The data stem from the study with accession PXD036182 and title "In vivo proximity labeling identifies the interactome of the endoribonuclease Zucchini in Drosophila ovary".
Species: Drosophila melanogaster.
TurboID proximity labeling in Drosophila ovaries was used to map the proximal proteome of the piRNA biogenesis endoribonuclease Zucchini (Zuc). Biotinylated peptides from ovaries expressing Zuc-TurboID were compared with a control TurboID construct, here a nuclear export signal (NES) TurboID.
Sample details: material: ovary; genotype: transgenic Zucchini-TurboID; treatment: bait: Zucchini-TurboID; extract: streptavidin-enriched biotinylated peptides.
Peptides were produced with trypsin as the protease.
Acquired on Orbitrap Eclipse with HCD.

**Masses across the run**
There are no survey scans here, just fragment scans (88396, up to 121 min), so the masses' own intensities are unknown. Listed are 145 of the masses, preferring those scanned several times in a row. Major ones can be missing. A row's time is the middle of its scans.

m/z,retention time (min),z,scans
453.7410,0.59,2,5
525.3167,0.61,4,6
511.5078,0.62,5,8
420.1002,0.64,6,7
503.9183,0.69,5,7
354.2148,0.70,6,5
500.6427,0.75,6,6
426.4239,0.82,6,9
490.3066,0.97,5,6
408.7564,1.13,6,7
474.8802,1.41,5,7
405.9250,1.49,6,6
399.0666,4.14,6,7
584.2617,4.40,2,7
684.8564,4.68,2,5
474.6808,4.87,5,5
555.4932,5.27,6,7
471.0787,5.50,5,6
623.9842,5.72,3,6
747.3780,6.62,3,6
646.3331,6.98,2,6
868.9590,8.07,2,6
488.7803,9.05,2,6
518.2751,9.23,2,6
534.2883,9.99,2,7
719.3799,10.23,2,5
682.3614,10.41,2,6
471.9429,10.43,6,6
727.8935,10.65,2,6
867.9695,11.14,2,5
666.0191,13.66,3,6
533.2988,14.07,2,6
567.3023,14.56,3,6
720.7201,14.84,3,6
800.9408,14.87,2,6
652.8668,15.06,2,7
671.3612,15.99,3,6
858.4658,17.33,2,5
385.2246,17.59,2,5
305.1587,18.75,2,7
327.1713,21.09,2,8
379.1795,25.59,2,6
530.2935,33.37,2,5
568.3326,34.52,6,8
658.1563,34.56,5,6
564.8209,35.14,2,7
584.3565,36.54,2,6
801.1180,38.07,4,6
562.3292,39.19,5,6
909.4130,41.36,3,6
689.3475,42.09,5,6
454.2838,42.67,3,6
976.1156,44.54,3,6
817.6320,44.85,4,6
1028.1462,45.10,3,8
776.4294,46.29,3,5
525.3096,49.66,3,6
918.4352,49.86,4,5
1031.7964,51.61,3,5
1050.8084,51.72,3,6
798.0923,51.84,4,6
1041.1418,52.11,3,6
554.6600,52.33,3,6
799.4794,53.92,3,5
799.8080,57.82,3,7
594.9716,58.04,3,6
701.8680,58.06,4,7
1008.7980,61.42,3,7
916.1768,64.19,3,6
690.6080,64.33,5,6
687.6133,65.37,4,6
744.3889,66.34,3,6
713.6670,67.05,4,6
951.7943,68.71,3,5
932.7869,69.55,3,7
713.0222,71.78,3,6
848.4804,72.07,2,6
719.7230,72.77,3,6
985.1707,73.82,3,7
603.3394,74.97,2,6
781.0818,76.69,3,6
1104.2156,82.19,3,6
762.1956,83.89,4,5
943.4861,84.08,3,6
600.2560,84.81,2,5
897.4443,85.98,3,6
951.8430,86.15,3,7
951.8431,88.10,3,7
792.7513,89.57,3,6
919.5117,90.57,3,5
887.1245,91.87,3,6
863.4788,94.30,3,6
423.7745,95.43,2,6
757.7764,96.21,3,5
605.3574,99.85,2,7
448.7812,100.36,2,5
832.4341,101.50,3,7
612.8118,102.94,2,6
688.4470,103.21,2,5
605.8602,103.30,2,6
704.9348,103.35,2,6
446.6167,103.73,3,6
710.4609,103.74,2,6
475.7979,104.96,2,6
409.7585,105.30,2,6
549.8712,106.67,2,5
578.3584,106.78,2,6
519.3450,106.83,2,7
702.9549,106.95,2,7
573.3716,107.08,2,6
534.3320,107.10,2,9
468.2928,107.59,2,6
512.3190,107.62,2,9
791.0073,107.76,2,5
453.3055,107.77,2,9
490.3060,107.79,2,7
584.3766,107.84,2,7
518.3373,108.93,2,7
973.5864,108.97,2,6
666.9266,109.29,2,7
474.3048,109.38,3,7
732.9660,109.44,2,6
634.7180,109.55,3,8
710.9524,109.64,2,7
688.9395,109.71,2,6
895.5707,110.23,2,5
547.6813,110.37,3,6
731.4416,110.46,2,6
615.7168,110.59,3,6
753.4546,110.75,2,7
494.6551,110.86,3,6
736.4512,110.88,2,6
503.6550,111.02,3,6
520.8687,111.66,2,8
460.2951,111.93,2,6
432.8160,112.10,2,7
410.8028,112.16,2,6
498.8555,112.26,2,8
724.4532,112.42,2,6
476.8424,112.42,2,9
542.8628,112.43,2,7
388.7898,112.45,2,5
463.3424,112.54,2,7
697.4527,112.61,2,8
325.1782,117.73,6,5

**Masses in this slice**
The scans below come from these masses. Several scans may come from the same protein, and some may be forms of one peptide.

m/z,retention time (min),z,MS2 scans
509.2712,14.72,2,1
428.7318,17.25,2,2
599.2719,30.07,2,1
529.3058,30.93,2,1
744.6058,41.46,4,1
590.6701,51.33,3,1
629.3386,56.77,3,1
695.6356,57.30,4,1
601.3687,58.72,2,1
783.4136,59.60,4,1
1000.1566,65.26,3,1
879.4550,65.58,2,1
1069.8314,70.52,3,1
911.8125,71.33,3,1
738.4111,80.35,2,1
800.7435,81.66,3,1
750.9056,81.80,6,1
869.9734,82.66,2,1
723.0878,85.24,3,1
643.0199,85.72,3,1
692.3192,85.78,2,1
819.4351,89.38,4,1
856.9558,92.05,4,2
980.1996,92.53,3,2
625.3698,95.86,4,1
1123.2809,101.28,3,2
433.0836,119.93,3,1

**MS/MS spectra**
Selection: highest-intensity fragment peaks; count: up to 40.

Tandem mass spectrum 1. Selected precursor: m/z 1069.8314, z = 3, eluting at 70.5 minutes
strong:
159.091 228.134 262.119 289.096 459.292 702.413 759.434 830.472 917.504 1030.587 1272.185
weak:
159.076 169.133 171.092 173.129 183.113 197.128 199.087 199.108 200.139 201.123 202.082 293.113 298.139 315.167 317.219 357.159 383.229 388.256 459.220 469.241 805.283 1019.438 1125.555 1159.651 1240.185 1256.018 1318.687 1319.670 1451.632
Fragment matches: 317.219 y3; 388.256 y4; 459.292 y5; 702.413 y8; 759.434 y9; 830.472 y10; 917.504 y11; 1030.587 y12; 1318.687 y14; 262.119 b2; 805.283 b7-17; 159.076 int SA; 169.133 int PV-28; 173.129 int LS-28; 183.113 int LS-18; 197.128 int PV; 201.123 int LS; 202.082 int GGS; 289.096 int C[+57.0215]Q; 293.113 int YE; 315.167 int GSVA; 357.159 int C[+57.0215]PV; 459.220 int PVFD
Possible identities:
1. FNVGEDC[+57.0215]PVFDGLYEFC[+57.0215]QLSAGGSVAAAVK (0.90)

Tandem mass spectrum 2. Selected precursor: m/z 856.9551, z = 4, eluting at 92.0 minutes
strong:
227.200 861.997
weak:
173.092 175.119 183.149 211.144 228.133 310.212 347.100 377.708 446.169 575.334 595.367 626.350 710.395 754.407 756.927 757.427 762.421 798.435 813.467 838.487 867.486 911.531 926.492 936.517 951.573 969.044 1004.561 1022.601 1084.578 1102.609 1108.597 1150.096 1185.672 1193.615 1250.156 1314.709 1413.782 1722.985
Fragment matches: 175.119 y1; 595.367 y5; 710.395 y6; 838.487 y7; 951.573 y8; 1022.601 y9; 1185.672 y10; 1314.709 y11; 1413.782 y12; 756.927 y13^2; 813.467 y14^2; 1722.985 y15; 861.997 y15^2; 911.531 y16^2; 969.044 y17^2; 1004.561 y18^2; 1084.578 y19^2; 1150.096 y20^2; 1193.615 y21^2; 1250.156 y22^2; 173.092 b2; 798.435 b8; 926.492 b9; 1108.597 b11-18; 183.149 int PL-28; 211.144 int PL; 228.133 int QV; 310.212 int VPL; 347.100 int C[+57.0215]AD; 446.169 int C[+57.0215]ADV; 626.350 int PLSTQV; 757.427 y13^2 isotope
Possible identities:
1. ATPLSTQVQLSMC[+57.0215]ADVPLVVEYAIKDLGHIR (0.99)

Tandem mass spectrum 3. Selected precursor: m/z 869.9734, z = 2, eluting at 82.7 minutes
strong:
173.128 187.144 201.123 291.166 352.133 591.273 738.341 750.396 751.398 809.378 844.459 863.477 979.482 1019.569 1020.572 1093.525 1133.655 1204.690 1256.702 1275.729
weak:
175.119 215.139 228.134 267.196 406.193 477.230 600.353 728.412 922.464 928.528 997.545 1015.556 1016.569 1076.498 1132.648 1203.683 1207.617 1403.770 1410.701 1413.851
Fragment matches: 175.119 y1; 750.396 y6; 863.477 y7; 1019.569 y9; 1132.648 y10; 1203.683 y11; 352.133 b3; 1256.702 y12-18
Possible identities:
1. MGYIAALGVLPSFMIR (0.90)

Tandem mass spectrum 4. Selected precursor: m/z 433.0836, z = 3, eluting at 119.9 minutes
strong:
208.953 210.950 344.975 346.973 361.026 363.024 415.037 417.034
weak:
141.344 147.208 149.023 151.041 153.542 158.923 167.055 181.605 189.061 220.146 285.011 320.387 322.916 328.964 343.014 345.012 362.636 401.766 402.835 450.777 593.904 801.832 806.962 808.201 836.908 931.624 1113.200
Fragment matches: none made
Possible identities: unassigned

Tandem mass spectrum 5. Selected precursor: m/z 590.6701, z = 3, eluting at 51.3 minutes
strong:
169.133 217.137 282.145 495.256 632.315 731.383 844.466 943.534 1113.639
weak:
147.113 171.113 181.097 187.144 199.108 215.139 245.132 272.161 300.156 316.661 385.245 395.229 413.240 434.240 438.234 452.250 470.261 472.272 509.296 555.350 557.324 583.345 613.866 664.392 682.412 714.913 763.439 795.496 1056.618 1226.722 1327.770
Fragment matches: 147.113 y1; 438.234 y3; 495.256 y4; 632.315 y5; 316.661 y5^2; 731.383 y6; 844.466 y7; 943.534 y8; 472.272 y8^2; 1056.618 y9; 1113.639 y10; 557.324 y10^2; 1226.722 y11; 613.866 y11^2; 1327.770 y12; 664.392 y12^2; 714.913 y13^2; 763.439 y14^2; 509.296 y14^3; 245.132 b2; 217.137 a2; 171.113 int LG; 181.097 int PT-18; 187.144 int TL-28; 199.108 int PT; 215.139 int TL; 272.161 int TLG; 282.145 int PTT-18; 300.156 int PTT; 385.245 int TLGI; 413.240 int PTTL; 470.261 int PTTLG; 583.345 int PTTLGI
Possible identities:
1. LMPTTLGIVLVHGYQK (0.99)

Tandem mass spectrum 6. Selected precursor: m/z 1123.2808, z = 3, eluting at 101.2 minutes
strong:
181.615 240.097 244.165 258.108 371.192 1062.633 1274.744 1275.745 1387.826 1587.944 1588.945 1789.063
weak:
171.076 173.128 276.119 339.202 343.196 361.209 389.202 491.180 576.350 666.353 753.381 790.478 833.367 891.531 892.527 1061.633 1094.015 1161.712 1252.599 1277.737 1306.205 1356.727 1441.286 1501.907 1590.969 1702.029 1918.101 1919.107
Fragment matches: 244.165 y2; 576.350 y5; 790.478 y7; 891.531 y8; 1061.633 y10; 1274.744 y12; 1387.826 y13; 1587.944 y15; 276.119 b3; 389.202 b4; 171.076 b2-18; 258.108 b3-18; 371.192 b4-18; 361.209 a4; 1275.745 y12 isotope; 1588.945 y15 isotope
Possible identities:
1. STSIVGLTDEYTALESLSLINVGLTTLKGFPK (0.90)

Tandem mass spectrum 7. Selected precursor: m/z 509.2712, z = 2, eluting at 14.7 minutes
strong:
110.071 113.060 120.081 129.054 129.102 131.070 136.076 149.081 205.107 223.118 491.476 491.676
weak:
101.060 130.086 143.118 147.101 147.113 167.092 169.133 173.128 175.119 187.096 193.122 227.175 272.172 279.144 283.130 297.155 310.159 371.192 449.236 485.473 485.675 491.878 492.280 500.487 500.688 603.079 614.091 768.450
Fragment matches: none made
Possible identities: unassigned

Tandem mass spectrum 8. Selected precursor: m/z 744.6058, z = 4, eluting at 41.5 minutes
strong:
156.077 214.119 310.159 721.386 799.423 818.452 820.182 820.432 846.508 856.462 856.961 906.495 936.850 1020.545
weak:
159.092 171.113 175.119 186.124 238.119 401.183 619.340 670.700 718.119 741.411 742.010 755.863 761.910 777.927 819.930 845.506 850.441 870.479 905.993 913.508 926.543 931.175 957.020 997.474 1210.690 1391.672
Fragment matches: 175.119 y1; 997.474 y16^2; 214.119 b2; 186.124 a2
Possible identities:
1. VNDFVASTFGSEQLKYQSFC[+57.0215]TKFDR with an M+1 precursor (0.55)

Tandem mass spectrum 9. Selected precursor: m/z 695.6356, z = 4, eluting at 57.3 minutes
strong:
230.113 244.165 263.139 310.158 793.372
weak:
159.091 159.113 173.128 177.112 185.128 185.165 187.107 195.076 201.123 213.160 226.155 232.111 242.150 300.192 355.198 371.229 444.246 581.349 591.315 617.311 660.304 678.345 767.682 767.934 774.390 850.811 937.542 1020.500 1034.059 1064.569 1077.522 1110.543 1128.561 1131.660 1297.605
Fragment matches: 244.165 y2; 187.107 y3^2; 444.246 y4; 591.315 y5; 678.345 y6; 793.372 y7; 1020.500 y10; 1077.522 y11; 1297.605 y13; 1034.059 y20^2; 850.811 y25^3; 230.113 b2; 937.542 b19^2; 226.155 y2-18; 355.198 y3-18; 300.192 int SVL; 371.229 int SVLA
Possible identities:
1. TQSVLALTKLVKTVGYGGGIDSFAEPK (0.90)

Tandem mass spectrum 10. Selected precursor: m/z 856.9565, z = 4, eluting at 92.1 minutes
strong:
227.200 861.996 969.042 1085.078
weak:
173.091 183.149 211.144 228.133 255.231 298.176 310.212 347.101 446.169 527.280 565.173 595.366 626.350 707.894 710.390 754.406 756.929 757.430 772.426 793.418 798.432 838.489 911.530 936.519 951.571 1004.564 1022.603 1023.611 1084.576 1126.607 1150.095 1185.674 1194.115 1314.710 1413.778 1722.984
Same precursor as scan 2 and at about the same time. Shared peaks include that scan's y13^2, y15, y15^2, y16^2, y17^2, y18^2, y19^2 and y20^2.
Fragment matches: 595.366 y5; 710.390 y6; 838.489 y7; 951.571 y8; 1022.603 y9; 1185.674 y10; 1314.710 y11; 1413.778 y12; 756.929 y13^2; 1722.984 y15; 861.996 y15^2; 911.530 y16^2; 969.042 y17^2; 1004.564 y18^2; 1084.576 y19^2; 1150.095 y20^2; 173.091 b2; 798.432 b8; 1126.607 b11; 183.149 int PL-28; 211.144 int PL; 228.133 int QV; 298.176 int PLS; 310.212 int VPL; 347.101 int C[+57.0215]AD; 446.169 int C[+57.0215]ADV; 527.280 int PLSTQ; 626.350 int PLSTQV; 757.430 y13^2 isotope; 1023.611 y9 isotope; 1085.078 y19^2 isotope
Possible identities:
1. ATPLSTQVQLSMC[+57.0215]ADVPLVVEYAIKDLGHIR (0.99)

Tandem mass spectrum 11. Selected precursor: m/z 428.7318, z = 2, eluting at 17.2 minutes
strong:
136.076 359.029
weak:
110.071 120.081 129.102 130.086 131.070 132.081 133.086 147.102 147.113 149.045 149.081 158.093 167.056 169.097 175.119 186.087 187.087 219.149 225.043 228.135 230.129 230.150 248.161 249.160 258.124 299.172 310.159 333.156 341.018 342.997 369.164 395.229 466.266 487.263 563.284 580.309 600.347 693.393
Fragment matches: 147.113 y1; 248.161 y2; 395.229 y3; 466.266 y4; 580.309 y5; 693.393 y6; 129.102 y1-18; 130.086 y1-17; 230.150 y2-18; 563.284 y5-17; 249.160 a2; 299.172 int LNA; 333.156 int NAF; 120.081 imm. F; 136.076 imm. Y
Possible identities:
1. YLNAFTK (0.99)

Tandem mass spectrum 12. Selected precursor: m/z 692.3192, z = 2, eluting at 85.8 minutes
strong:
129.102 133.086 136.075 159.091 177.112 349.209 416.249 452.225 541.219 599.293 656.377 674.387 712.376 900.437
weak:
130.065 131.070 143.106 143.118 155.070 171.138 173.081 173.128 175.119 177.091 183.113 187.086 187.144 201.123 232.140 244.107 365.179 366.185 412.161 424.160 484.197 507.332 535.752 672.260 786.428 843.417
Fragment matches: 175.119 y1; 232.140 y2; 452.225 y4; 599.293 y5; 712.376 y6; 843.417 y7; 900.437 y8; 484.197 b3; 541.219 b4; 672.260 b5; 244.107 int WG; 136.075 imm. Y; 159.091 imm. W
Possible identities:
1. [-17.0265]-QWWGMLFGYGR (0.99)

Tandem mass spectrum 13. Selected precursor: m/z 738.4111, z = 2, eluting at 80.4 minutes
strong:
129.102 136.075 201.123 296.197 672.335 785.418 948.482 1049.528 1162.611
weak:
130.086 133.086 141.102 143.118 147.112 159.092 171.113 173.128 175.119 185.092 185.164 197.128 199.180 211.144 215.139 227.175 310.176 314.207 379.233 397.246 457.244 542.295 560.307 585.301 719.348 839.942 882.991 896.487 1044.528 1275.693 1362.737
Fragment matches: 147.112 y1; 310.176 y2; 457.244 y3; 585.301 y4; 672.335 y5; 785.418 y6; 948.482 y7; 1049.528 y8; 1162.611 y9; 1275.693 y10; 1362.737 y11; 201.123 b2; 314.207 b3; 129.102 y1-18; 130.086 y1-17; 296.197 b3-18; 173.128 a2; 197.128 int LT-18; 199.180 int IL-28; 215.139 int LT; 227.175 int IL; 136.075 imm. Y
Possible identities:
1. LSILTYLSQFYK (0.99)

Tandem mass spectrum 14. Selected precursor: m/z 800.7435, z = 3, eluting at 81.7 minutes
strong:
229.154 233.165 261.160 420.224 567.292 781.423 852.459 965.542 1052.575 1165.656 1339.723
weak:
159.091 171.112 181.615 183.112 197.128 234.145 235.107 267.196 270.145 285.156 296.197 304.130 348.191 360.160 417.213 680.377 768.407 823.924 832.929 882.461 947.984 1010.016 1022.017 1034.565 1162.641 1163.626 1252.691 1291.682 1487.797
Fragment matches: 1162.641 y11; 1291.682 y12; 768.407 y14^2; 832.929 y15^2; 882.461 y16^2; 947.984 y17^2; 171.112 b2; 823.924 y15-18^2
Possible identities:
1. GLSTFMVEMIETSGIIRTATDK (0.90)
Looks chimeric with: IFSSLSLATLFWSK/2 at m/z 800.44, with 234.145 y2; 261.160 b2; 348.191 b3; 420.224 y3; 567.292 y4; 680.377 y5; 781.423 y6; 852.459 y7; 965.542 y8; 1052.575 y9; 1165.656 y10; 1252.691 y11; 1339.723 y12

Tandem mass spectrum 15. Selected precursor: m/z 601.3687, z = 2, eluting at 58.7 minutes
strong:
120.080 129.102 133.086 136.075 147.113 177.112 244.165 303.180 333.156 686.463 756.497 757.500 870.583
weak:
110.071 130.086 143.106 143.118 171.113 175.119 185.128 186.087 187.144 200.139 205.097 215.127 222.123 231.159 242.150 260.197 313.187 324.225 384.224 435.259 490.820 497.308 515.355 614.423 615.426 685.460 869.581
Fragment matches: 147.113 y1; 260.197 y2; 515.355 y5; 614.423 y6; 685.460 y7; 756.497 y8; 869.581 y9; 205.097 b2; 333.156 b3; 129.102 y1-18; 130.086 y1-17; 242.150 int AAV; 313.187 int QLA; 384.224 int QLAA; 120.080 imm. F
Possible identities:
1. FGQLAAVAAILK (0.99)

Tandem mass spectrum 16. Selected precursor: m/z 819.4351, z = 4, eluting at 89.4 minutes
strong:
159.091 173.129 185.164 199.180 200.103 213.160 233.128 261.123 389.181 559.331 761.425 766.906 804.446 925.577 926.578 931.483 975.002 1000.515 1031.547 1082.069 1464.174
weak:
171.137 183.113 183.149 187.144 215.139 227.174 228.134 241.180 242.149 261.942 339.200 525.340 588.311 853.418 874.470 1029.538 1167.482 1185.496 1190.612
Fragment matches: 766.906 y13^2; 931.483 y16^2; 975.002 y17^2; 1031.547 y18^2; 1082.069 y19^2; 227.174 b2; 525.340 b5; 261.123 y2-17; 389.181 y3-18; 199.180 a2
Possible identities:
1. LIAQVVGDVDTTLSDTLAELNVRVSKEEMK with an M+1 precursor (0.60)

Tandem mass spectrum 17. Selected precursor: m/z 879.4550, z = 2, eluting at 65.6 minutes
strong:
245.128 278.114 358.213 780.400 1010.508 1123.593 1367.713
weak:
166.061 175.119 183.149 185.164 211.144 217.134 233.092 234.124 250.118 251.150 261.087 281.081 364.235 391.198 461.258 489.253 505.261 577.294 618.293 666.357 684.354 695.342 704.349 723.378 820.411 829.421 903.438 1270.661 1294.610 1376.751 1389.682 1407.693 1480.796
Fragment matches: 175.119 y1; 666.357 y6; 723.378 y7; 780.400 y8; 1010.508 y10; 1123.593 y11; 1270.661 y12; 1367.713 y13; 684.354 y13^2; 1480.796 y14; 278.114 b2; 391.198 b3; 261.087 b2-17; 618.293 b5-17; 250.118 a2; 183.149 int LP-28; 211.144 int LP; 217.134 int PF-28; 245.128 int PF; 358.213 int LPF; 489.253 int PFLM
Possible identities:
1. YNLPFLMVGGGGYTIR (0.99)

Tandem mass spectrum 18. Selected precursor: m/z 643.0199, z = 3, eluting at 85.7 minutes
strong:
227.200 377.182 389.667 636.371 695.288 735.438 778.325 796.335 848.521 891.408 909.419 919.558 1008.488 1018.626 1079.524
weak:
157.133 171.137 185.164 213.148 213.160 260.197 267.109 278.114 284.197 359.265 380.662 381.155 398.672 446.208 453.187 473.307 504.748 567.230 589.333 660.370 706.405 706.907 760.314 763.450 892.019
Fragment matches: 260.197 y2; 359.265 y3; 473.307 y4; 636.371 y5; 735.438 y6; 848.521 y7; 919.558 y8; 1018.626 y9; 267.109 b2; 453.187 b3; 567.230 b4; 695.288 b5; 796.335 b6; 398.672 b6^2; 909.419 b7; 1008.488 b8; 504.748 b8^2; 1079.524 b9; 778.325 b6-18; 389.667 b6-18^2; 891.408 b7-18; 446.208 b7-18^2; 185.164 int IV-28; 213.160 int IV; 278.114 int YN; 284.197 int IVA; 377.182 int VYN
Possible identities:
1. EHWNQTIVALVYNVLK (0.98)

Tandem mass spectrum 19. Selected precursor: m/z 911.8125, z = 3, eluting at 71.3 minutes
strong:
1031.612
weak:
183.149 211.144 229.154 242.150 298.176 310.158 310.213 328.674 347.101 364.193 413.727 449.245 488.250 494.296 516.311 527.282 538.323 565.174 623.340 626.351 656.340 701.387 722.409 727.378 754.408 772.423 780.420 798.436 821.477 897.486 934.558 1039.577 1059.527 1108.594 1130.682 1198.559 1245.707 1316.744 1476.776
Against scan 2, this peptide measures about 691.38 Da lighter. The peaks in common include that scan's b8. Shifted by that mass, divided by the ion's charge: scan 2's y10 to 494.296 (y4 here), y11 to 623.340 (y5 here), y12 to 722.409 (y6 here), y15 to 1031.612 (y9 here), y15^2 to 516.311 (y9^2 here).
Fragment matches: 494.296 y4; 623.340 y5; 722.409 y6; 821.477 y7; 934.558 y8; 1031.612 y9; 516.311 y9^2; 1130.682 y10; 1245.707 y11; 1316.744 y12; 1476.776 y13; 798.436 b8; 1039.577 b10; 780.420 b8-18; 1108.594 b11-18; 242.150 a3; 183.149 int PL-28; 211.144 int PL; 298.176 int PLS; 310.213 int VPL; 347.101 int C[+57.0215]AD; 527.282 int PLSTQ; 538.323 int PLVVE; 626.351 int PLSTQV; 701.387 int PLVVEY
Possible identities:
1. ATPLSTQVQLSMC[+57.0215]ADVPLVVEYAIK (0.99)

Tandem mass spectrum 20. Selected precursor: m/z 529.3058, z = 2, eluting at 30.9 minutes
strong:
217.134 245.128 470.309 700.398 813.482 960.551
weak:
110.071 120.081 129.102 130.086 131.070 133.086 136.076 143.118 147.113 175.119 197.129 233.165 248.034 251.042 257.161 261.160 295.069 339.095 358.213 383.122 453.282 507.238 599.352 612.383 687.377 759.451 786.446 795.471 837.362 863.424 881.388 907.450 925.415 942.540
Fragment matches: 175.119 y1; 470.309 y4; 599.352 y5; 700.398 y6; 813.482 y7; 960.551 y8; 245.128 b2; 358.213 b3; 257.161 y2-17; 453.282 y4-17; 795.471 y7-18; 942.540 y8-18; 217.134 a2; 197.129 int PV; 233.165 int FL-28; 261.160 int FL; 120.081 imm. F
Possible identities:
1. PFLTEPVVR (0.99)

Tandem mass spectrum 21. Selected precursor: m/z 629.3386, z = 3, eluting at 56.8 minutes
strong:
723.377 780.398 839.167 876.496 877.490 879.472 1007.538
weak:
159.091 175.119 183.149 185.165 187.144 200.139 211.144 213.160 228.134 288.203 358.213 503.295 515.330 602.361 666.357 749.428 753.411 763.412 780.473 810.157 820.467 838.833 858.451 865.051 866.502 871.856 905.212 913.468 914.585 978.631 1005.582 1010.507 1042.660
Relative to scan 17, the neutral mass is about 128.10 Da heavier. Recurring here: scan 17's y1, y6, y7, y8 and y10.
Fragment matches: 175.119 y1; 288.203 y2; 666.357 y6; 723.377 y7; 780.398 y8; 879.472 y9; 1010.507 y10; 763.412 b6; 876.496 b7; 1007.538 b8; 183.149 int LP-28; 200.139 int NL-28; 211.144 int LP; 228.134 int NL; 358.213 int LPF
Possible identities:
1. KYNLPFLMVGGGGYTIR (0.99)
Looks chimeric with: NTLHC[+57.0215]WATIAKQEGTGAFFKGAFSNILR/5 at m/z 628.52, with 515.330 y4; 602.361 y5; 749.428 y6; 820.467 y7; 877.490 y8; 1005.582 y9

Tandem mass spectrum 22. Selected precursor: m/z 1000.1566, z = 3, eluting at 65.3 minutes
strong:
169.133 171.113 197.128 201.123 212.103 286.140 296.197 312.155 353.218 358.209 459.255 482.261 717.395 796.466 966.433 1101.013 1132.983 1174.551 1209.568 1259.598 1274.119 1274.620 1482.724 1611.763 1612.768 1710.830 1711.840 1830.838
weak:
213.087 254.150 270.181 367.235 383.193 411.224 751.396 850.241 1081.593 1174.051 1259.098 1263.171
Fragment matches: 358.209 y3; 459.255 y4; 966.433 y8; 1482.724 y13; 1611.763 y14; 1710.830 y15; 1174.051 y20^2; 1209.568 y21^2; 1259.098 y22^2; 171.113 b2; 286.140 b3; 383.193 b4; 482.261 b5; 270.181 int VVA; 296.197 int PVV; 312.155 int DPV; 367.235 int PVVA; 411.224 int DPVV; 1174.551 y20^2 isotope; 1259.598 y22^2 isotope; 1612.768 y14 isotope; 1711.840 y15 isotope
Possible identities:
1. VADPVVAFC[+57.0215]ETVVETSSLKC[+57.0215]FAETPNK (0.90)

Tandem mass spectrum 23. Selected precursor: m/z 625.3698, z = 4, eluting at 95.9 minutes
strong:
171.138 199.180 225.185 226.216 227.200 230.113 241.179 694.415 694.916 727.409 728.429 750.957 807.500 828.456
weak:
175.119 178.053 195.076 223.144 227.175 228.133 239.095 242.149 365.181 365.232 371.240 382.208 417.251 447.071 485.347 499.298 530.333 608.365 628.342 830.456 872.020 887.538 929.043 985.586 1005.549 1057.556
Fragment matches: 887.538 y7; 694.415 y12^2; 750.957 y13^2; 807.500 y14^2; 872.020 y15^2; 929.043 y16^2; 985.586 y17^2; 230.113 b2; 694.916 y12^2 isotope
Possible identities:
1. TQVSLLNELLTATVKRLETQLK (0.90)
Looks chimeric with: IIGFVPTILQIVM[+15.9949]QTTVEQPVR/4 at m/z 625.36, with 175.119 y1; 227.175 b2; 371.240 y3; 499.298 y4; 530.333 b5; 628.342 y5; 727.409 y6; 728.429 b7; 828.456 y7; 1057.556 y9

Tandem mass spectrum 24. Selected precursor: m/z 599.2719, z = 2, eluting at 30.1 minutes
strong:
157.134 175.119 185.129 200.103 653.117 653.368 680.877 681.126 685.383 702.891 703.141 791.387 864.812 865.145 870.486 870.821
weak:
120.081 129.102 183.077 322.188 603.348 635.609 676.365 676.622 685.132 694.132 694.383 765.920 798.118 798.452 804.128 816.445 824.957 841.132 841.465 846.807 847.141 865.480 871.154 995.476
Fragment matches: 175.119 y1; 322.188 y2; 676.365 y3; 791.387 y4; 995.476 y6; 120.081 imm. F
Possible identities:
1. SDGFDK[+226.0776]FR (0.40)

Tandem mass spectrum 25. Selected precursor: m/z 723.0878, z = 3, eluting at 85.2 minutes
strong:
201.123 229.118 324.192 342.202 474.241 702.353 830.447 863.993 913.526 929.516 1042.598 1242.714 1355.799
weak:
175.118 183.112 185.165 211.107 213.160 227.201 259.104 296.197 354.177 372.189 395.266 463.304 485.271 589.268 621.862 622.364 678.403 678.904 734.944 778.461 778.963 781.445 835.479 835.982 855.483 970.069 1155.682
Fragment matches: 175.118 y1; 474.241 y5; 589.268 y6; 702.353 y7; 830.447 y8; 929.516 y9; 1042.598 y10; 1155.682 y11; 1242.714 y12; 621.862 y12^2; 1355.799 y13; 678.403 y13^2; 734.944 y14^2; 778.461 y15^2; 835.479 y16^2; 863.993 y17^2; 913.526 y18^2; 970.069 y19^2; 229.118 b2; 342.202 b3; 855.483 y17-17^2; 211.107 b2-18; 324.192 b3-18; 201.123 a2; 185.165 int VL-28; 213.160 int VL; 259.104 int GNS; 372.189 int GNSI; 622.364 y12^2 isotope; 678.904 y13^2 isotope; 778.963 y15^2 isotope; 835.982 y16^2 isotope
Possible identities:
1. EVLVGNSIISLLVKLDGGGQR (0.99)

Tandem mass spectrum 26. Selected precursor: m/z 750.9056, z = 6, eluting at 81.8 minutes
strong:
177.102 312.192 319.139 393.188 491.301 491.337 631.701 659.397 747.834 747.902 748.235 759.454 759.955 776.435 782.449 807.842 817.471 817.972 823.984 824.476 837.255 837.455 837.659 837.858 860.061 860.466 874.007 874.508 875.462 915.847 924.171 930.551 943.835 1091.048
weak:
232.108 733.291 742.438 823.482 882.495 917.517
Fragment matches: none made
Possible identities: no reliable match

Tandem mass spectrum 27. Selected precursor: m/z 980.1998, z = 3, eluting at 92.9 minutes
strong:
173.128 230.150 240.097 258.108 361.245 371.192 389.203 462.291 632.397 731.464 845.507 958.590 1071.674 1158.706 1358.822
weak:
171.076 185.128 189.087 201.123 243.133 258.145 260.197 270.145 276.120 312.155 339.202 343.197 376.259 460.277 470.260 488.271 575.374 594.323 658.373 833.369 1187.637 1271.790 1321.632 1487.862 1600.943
Against scan 6, this peptide measures about 429.24 Da lighter. The peaks in common include scan 6's b3 and b4. Moved by the same mass: that scan's y7 to 361.245 (y3 here), y8 to 462.291 (y4 here), y10 to 632.397 (y6 here), y12 to 845.507 (y8 here), y13 to 958.590 (y9 here).
Fragment matches: 260.197 y2; 361.245 y3; 462.291 y4; 575.374 y5; 632.397 y6; 731.464 y7; 845.507 y8; 958.590 y9; 1071.674 y10; 1158.706 y11; 1271.790 y12; 1358.822 y13; 1487.862 y14; 1600.943 y15; 189.087 b2; 276.120 b3; 389.203 b4; 488.271 b5; 658.373 b7; 171.076 b2-18; 258.108 b3-18; 371.192 b4-18; 470.260 b5-18; 460.277 a5; 173.128 int SI-28; 185.128 int AL; 201.123 int SI; 243.133 int LE
Possible identities:
1. STSIVGLTDEYTALESLSLINVGLTTLK (0.99)

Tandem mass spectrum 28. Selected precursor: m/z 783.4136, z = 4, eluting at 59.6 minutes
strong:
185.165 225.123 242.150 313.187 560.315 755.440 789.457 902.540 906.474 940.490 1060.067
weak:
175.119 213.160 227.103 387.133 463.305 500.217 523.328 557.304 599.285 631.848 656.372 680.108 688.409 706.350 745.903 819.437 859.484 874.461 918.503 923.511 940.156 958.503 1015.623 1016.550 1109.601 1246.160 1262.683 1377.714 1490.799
Fragment matches: 175.119 y1; 560.315 y5; 688.409 y6; 789.457 y7; 902.540 y8; 1015.623 y9; 1262.683 y11; 631.848 y11^2; 1377.714 y12; 1490.799 y13; 745.903 y13^2; 859.484 y15^2; 923.511 y16^2; 1016.550 y17^2; 1060.067 y18^2; 1109.601 y19^2; 1246.160 y21^2; 906.474 y23^3; 940.156 y24^3; 242.150 b2; 313.187 b3; 225.123 b2-17; 185.165 int LV-28; 213.160 int LV; 227.103 int PE; 387.133 int PEC[+57.0215]; 500.217 int PEC[+57.0215]L; 599.285 int PEC[+57.0215]LV; 940.490 y24^3 isotope
Possible identities:
1. LQATPEC[+57.0215]LVSWQKVIDSC[+57.0215]LITKSNAIR (0.99)

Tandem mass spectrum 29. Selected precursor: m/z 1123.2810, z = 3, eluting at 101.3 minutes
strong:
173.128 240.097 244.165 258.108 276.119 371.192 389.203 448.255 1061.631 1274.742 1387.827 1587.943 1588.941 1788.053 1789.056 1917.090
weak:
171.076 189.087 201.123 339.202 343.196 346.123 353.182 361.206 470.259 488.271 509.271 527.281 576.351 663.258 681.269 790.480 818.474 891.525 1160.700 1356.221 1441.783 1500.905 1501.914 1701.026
Same precursor as scan 6 and at about the same time. Shared peaks include that scan's y2, y5, y7, y8, y10, y12, y13 and y15.
Fragment matches: 244.165 y2; 448.255 y4; 576.351 y5; 790.480 y7; 891.525 y8; 1061.631 y10; 1160.700 y11; 1274.742 y12; 1387.827 y13; 1500.905 y14; 1587.943 y15; 1701.026 y16; 1788.053 y17; 1917.090 y18; 189.087 b2; 276.119 b3; 389.203 b4; 488.271 b5; 171.076 b2-18; 258.108 b3-18; 371.192 b4-18; 470.259 b5-18; 527.281 b6-18; 361.206 a4; 173.128 int SI-28; 201.123 int SI; 346.123 int TDE; 1501.914 y14 isotope; 1588.941 y15 isotope; 1789.056 y17 isotope
Possible identities:
1. STSIVGLTDEYTALESLSLINVGLTTLKGFPK (0.99)

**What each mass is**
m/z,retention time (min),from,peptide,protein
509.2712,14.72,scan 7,not assigned,-
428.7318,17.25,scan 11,YLNAFTK,PCNA
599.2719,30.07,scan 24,SDGFDK[+226.0776]FR (only a guess),"PCNA, if the peptide is right"
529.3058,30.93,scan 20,PFLTEPVVR,wdb
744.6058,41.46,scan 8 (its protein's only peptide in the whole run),VNDFVASTFGSEQLKYQSFC[+57.0215]TKFDR with an M+1 precursor (uncertain),"Myo61F, if the peptide is right (rests on one peptide)"
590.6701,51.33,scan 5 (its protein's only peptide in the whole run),LMPTTLGIVLVHGYQK,Top3beta (rests on one peptide)
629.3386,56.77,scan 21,KYNLPFLMVGGGGYTIR,HDAC1
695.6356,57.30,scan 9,TQSVLALTKLVKTVGYGGGIDSFAEPK,Tbcd
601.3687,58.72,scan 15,FGQLAAVAAILK,Tbcd
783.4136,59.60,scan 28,LQATPEC[+57.0215]LVSWQKVIDSC[+57.0215]LITKSNAIR,Tbcd
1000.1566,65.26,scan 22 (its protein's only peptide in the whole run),VADPVVAFC[+57.0215]ETVVETSSLKC[+57.0215]FAETPNK,116 kDa U5 small nuclear ribonucleoprotein component (Q9VAX8) (rests on one peptide)
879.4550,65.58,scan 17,YNLPFLMVGGGGYTIR,HDAC1
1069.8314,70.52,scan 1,FNVGEDC[+57.0215]PVFDGLYEFC[+57.0215]QLSAGGSVAAAVK,HDAC1
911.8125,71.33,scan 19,ATPLSTQVQLSMC[+57.0215]ADVPLVVEYAIK,PCNA
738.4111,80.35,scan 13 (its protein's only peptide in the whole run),LSILTYLSQFYK,MICAL-like (rests on one peptide)
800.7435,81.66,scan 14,GLSTFMVEMIETSGIIRTATDK,spel1
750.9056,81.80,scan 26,not assigned,-
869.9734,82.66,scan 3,MGYIAALGVLPSFMIR,Tbcd
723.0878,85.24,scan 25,EVLVGNSIISLLVKLDGGGQR,spel1
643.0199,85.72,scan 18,EHWNQTIVALVYNVLK,wdb
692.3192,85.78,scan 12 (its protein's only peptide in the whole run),[-17.0265]-QWWGMLFGYGR,vls (rests on one peptide)
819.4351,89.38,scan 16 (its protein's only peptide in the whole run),LIAQVVGDVDTTLSDTLAELNVRVSKEEMK with an M+1 precursor (uncertain),"116 kDa U5 small nuclear ribonucleoprotein component (Q9VAX8), if the peptide is right (rests on one peptide)"
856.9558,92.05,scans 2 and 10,ATPLSTQVQLSMC[+57.0215]ADVPLVVEYAIKDLGHIR,PCNA
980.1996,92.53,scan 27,STSIVGLTDEYTALESLSLINVGLTTLK,Anp32a
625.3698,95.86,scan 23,TQVSLLNELLTATVKRLETQLK,eEF1delta
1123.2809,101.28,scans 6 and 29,STSIVGLTDEYTALESLSLINVGLTTLKGFPK,Anp32a
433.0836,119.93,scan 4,not assigned,-

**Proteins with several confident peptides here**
- Scans 1, 17 and 21: 3 peptides of Histone deacetylase HDAC1 (HDAC1, Q94517). These scans cover residues 92-121 and 288-304 of its 521 residues.
- Scans 2, 10, 11 and 19: 3 peptides of Proliferating cell nuclear antigen (PCNA, P17917). These scans cover residues 211-248 of its 260 residues. Scan 24 may belong here too.
- Scans 3, 9, 15 and 28: 4 peptides of Tubulin-specific chaperone D (Tbcd, Q9VQ78). These scans cover residues 245-256, 685-711, 756-771 and 813-839 of its 1189 residues.
- Scans 6, 27 and 29: 2 peptides of Acidic leucine-rich nuclear phosphoprotein 32 family member A (Anp32a, Q9V895). These scans cover residues 27-58 of its 261 residues.
- Scans 14 and 25: 2 peptides of DNA mismatch repair protein spellchecker 1 (spel1, P43248). These scans cover residues 140-160 and 719-740 of its 917 residues.
- Scans 18 and 20: 2 peptides of Widerborst, isoform H (wdb, A0A6F7R657). These scans cover residues 476-484 and 577-592 of its 709 residues.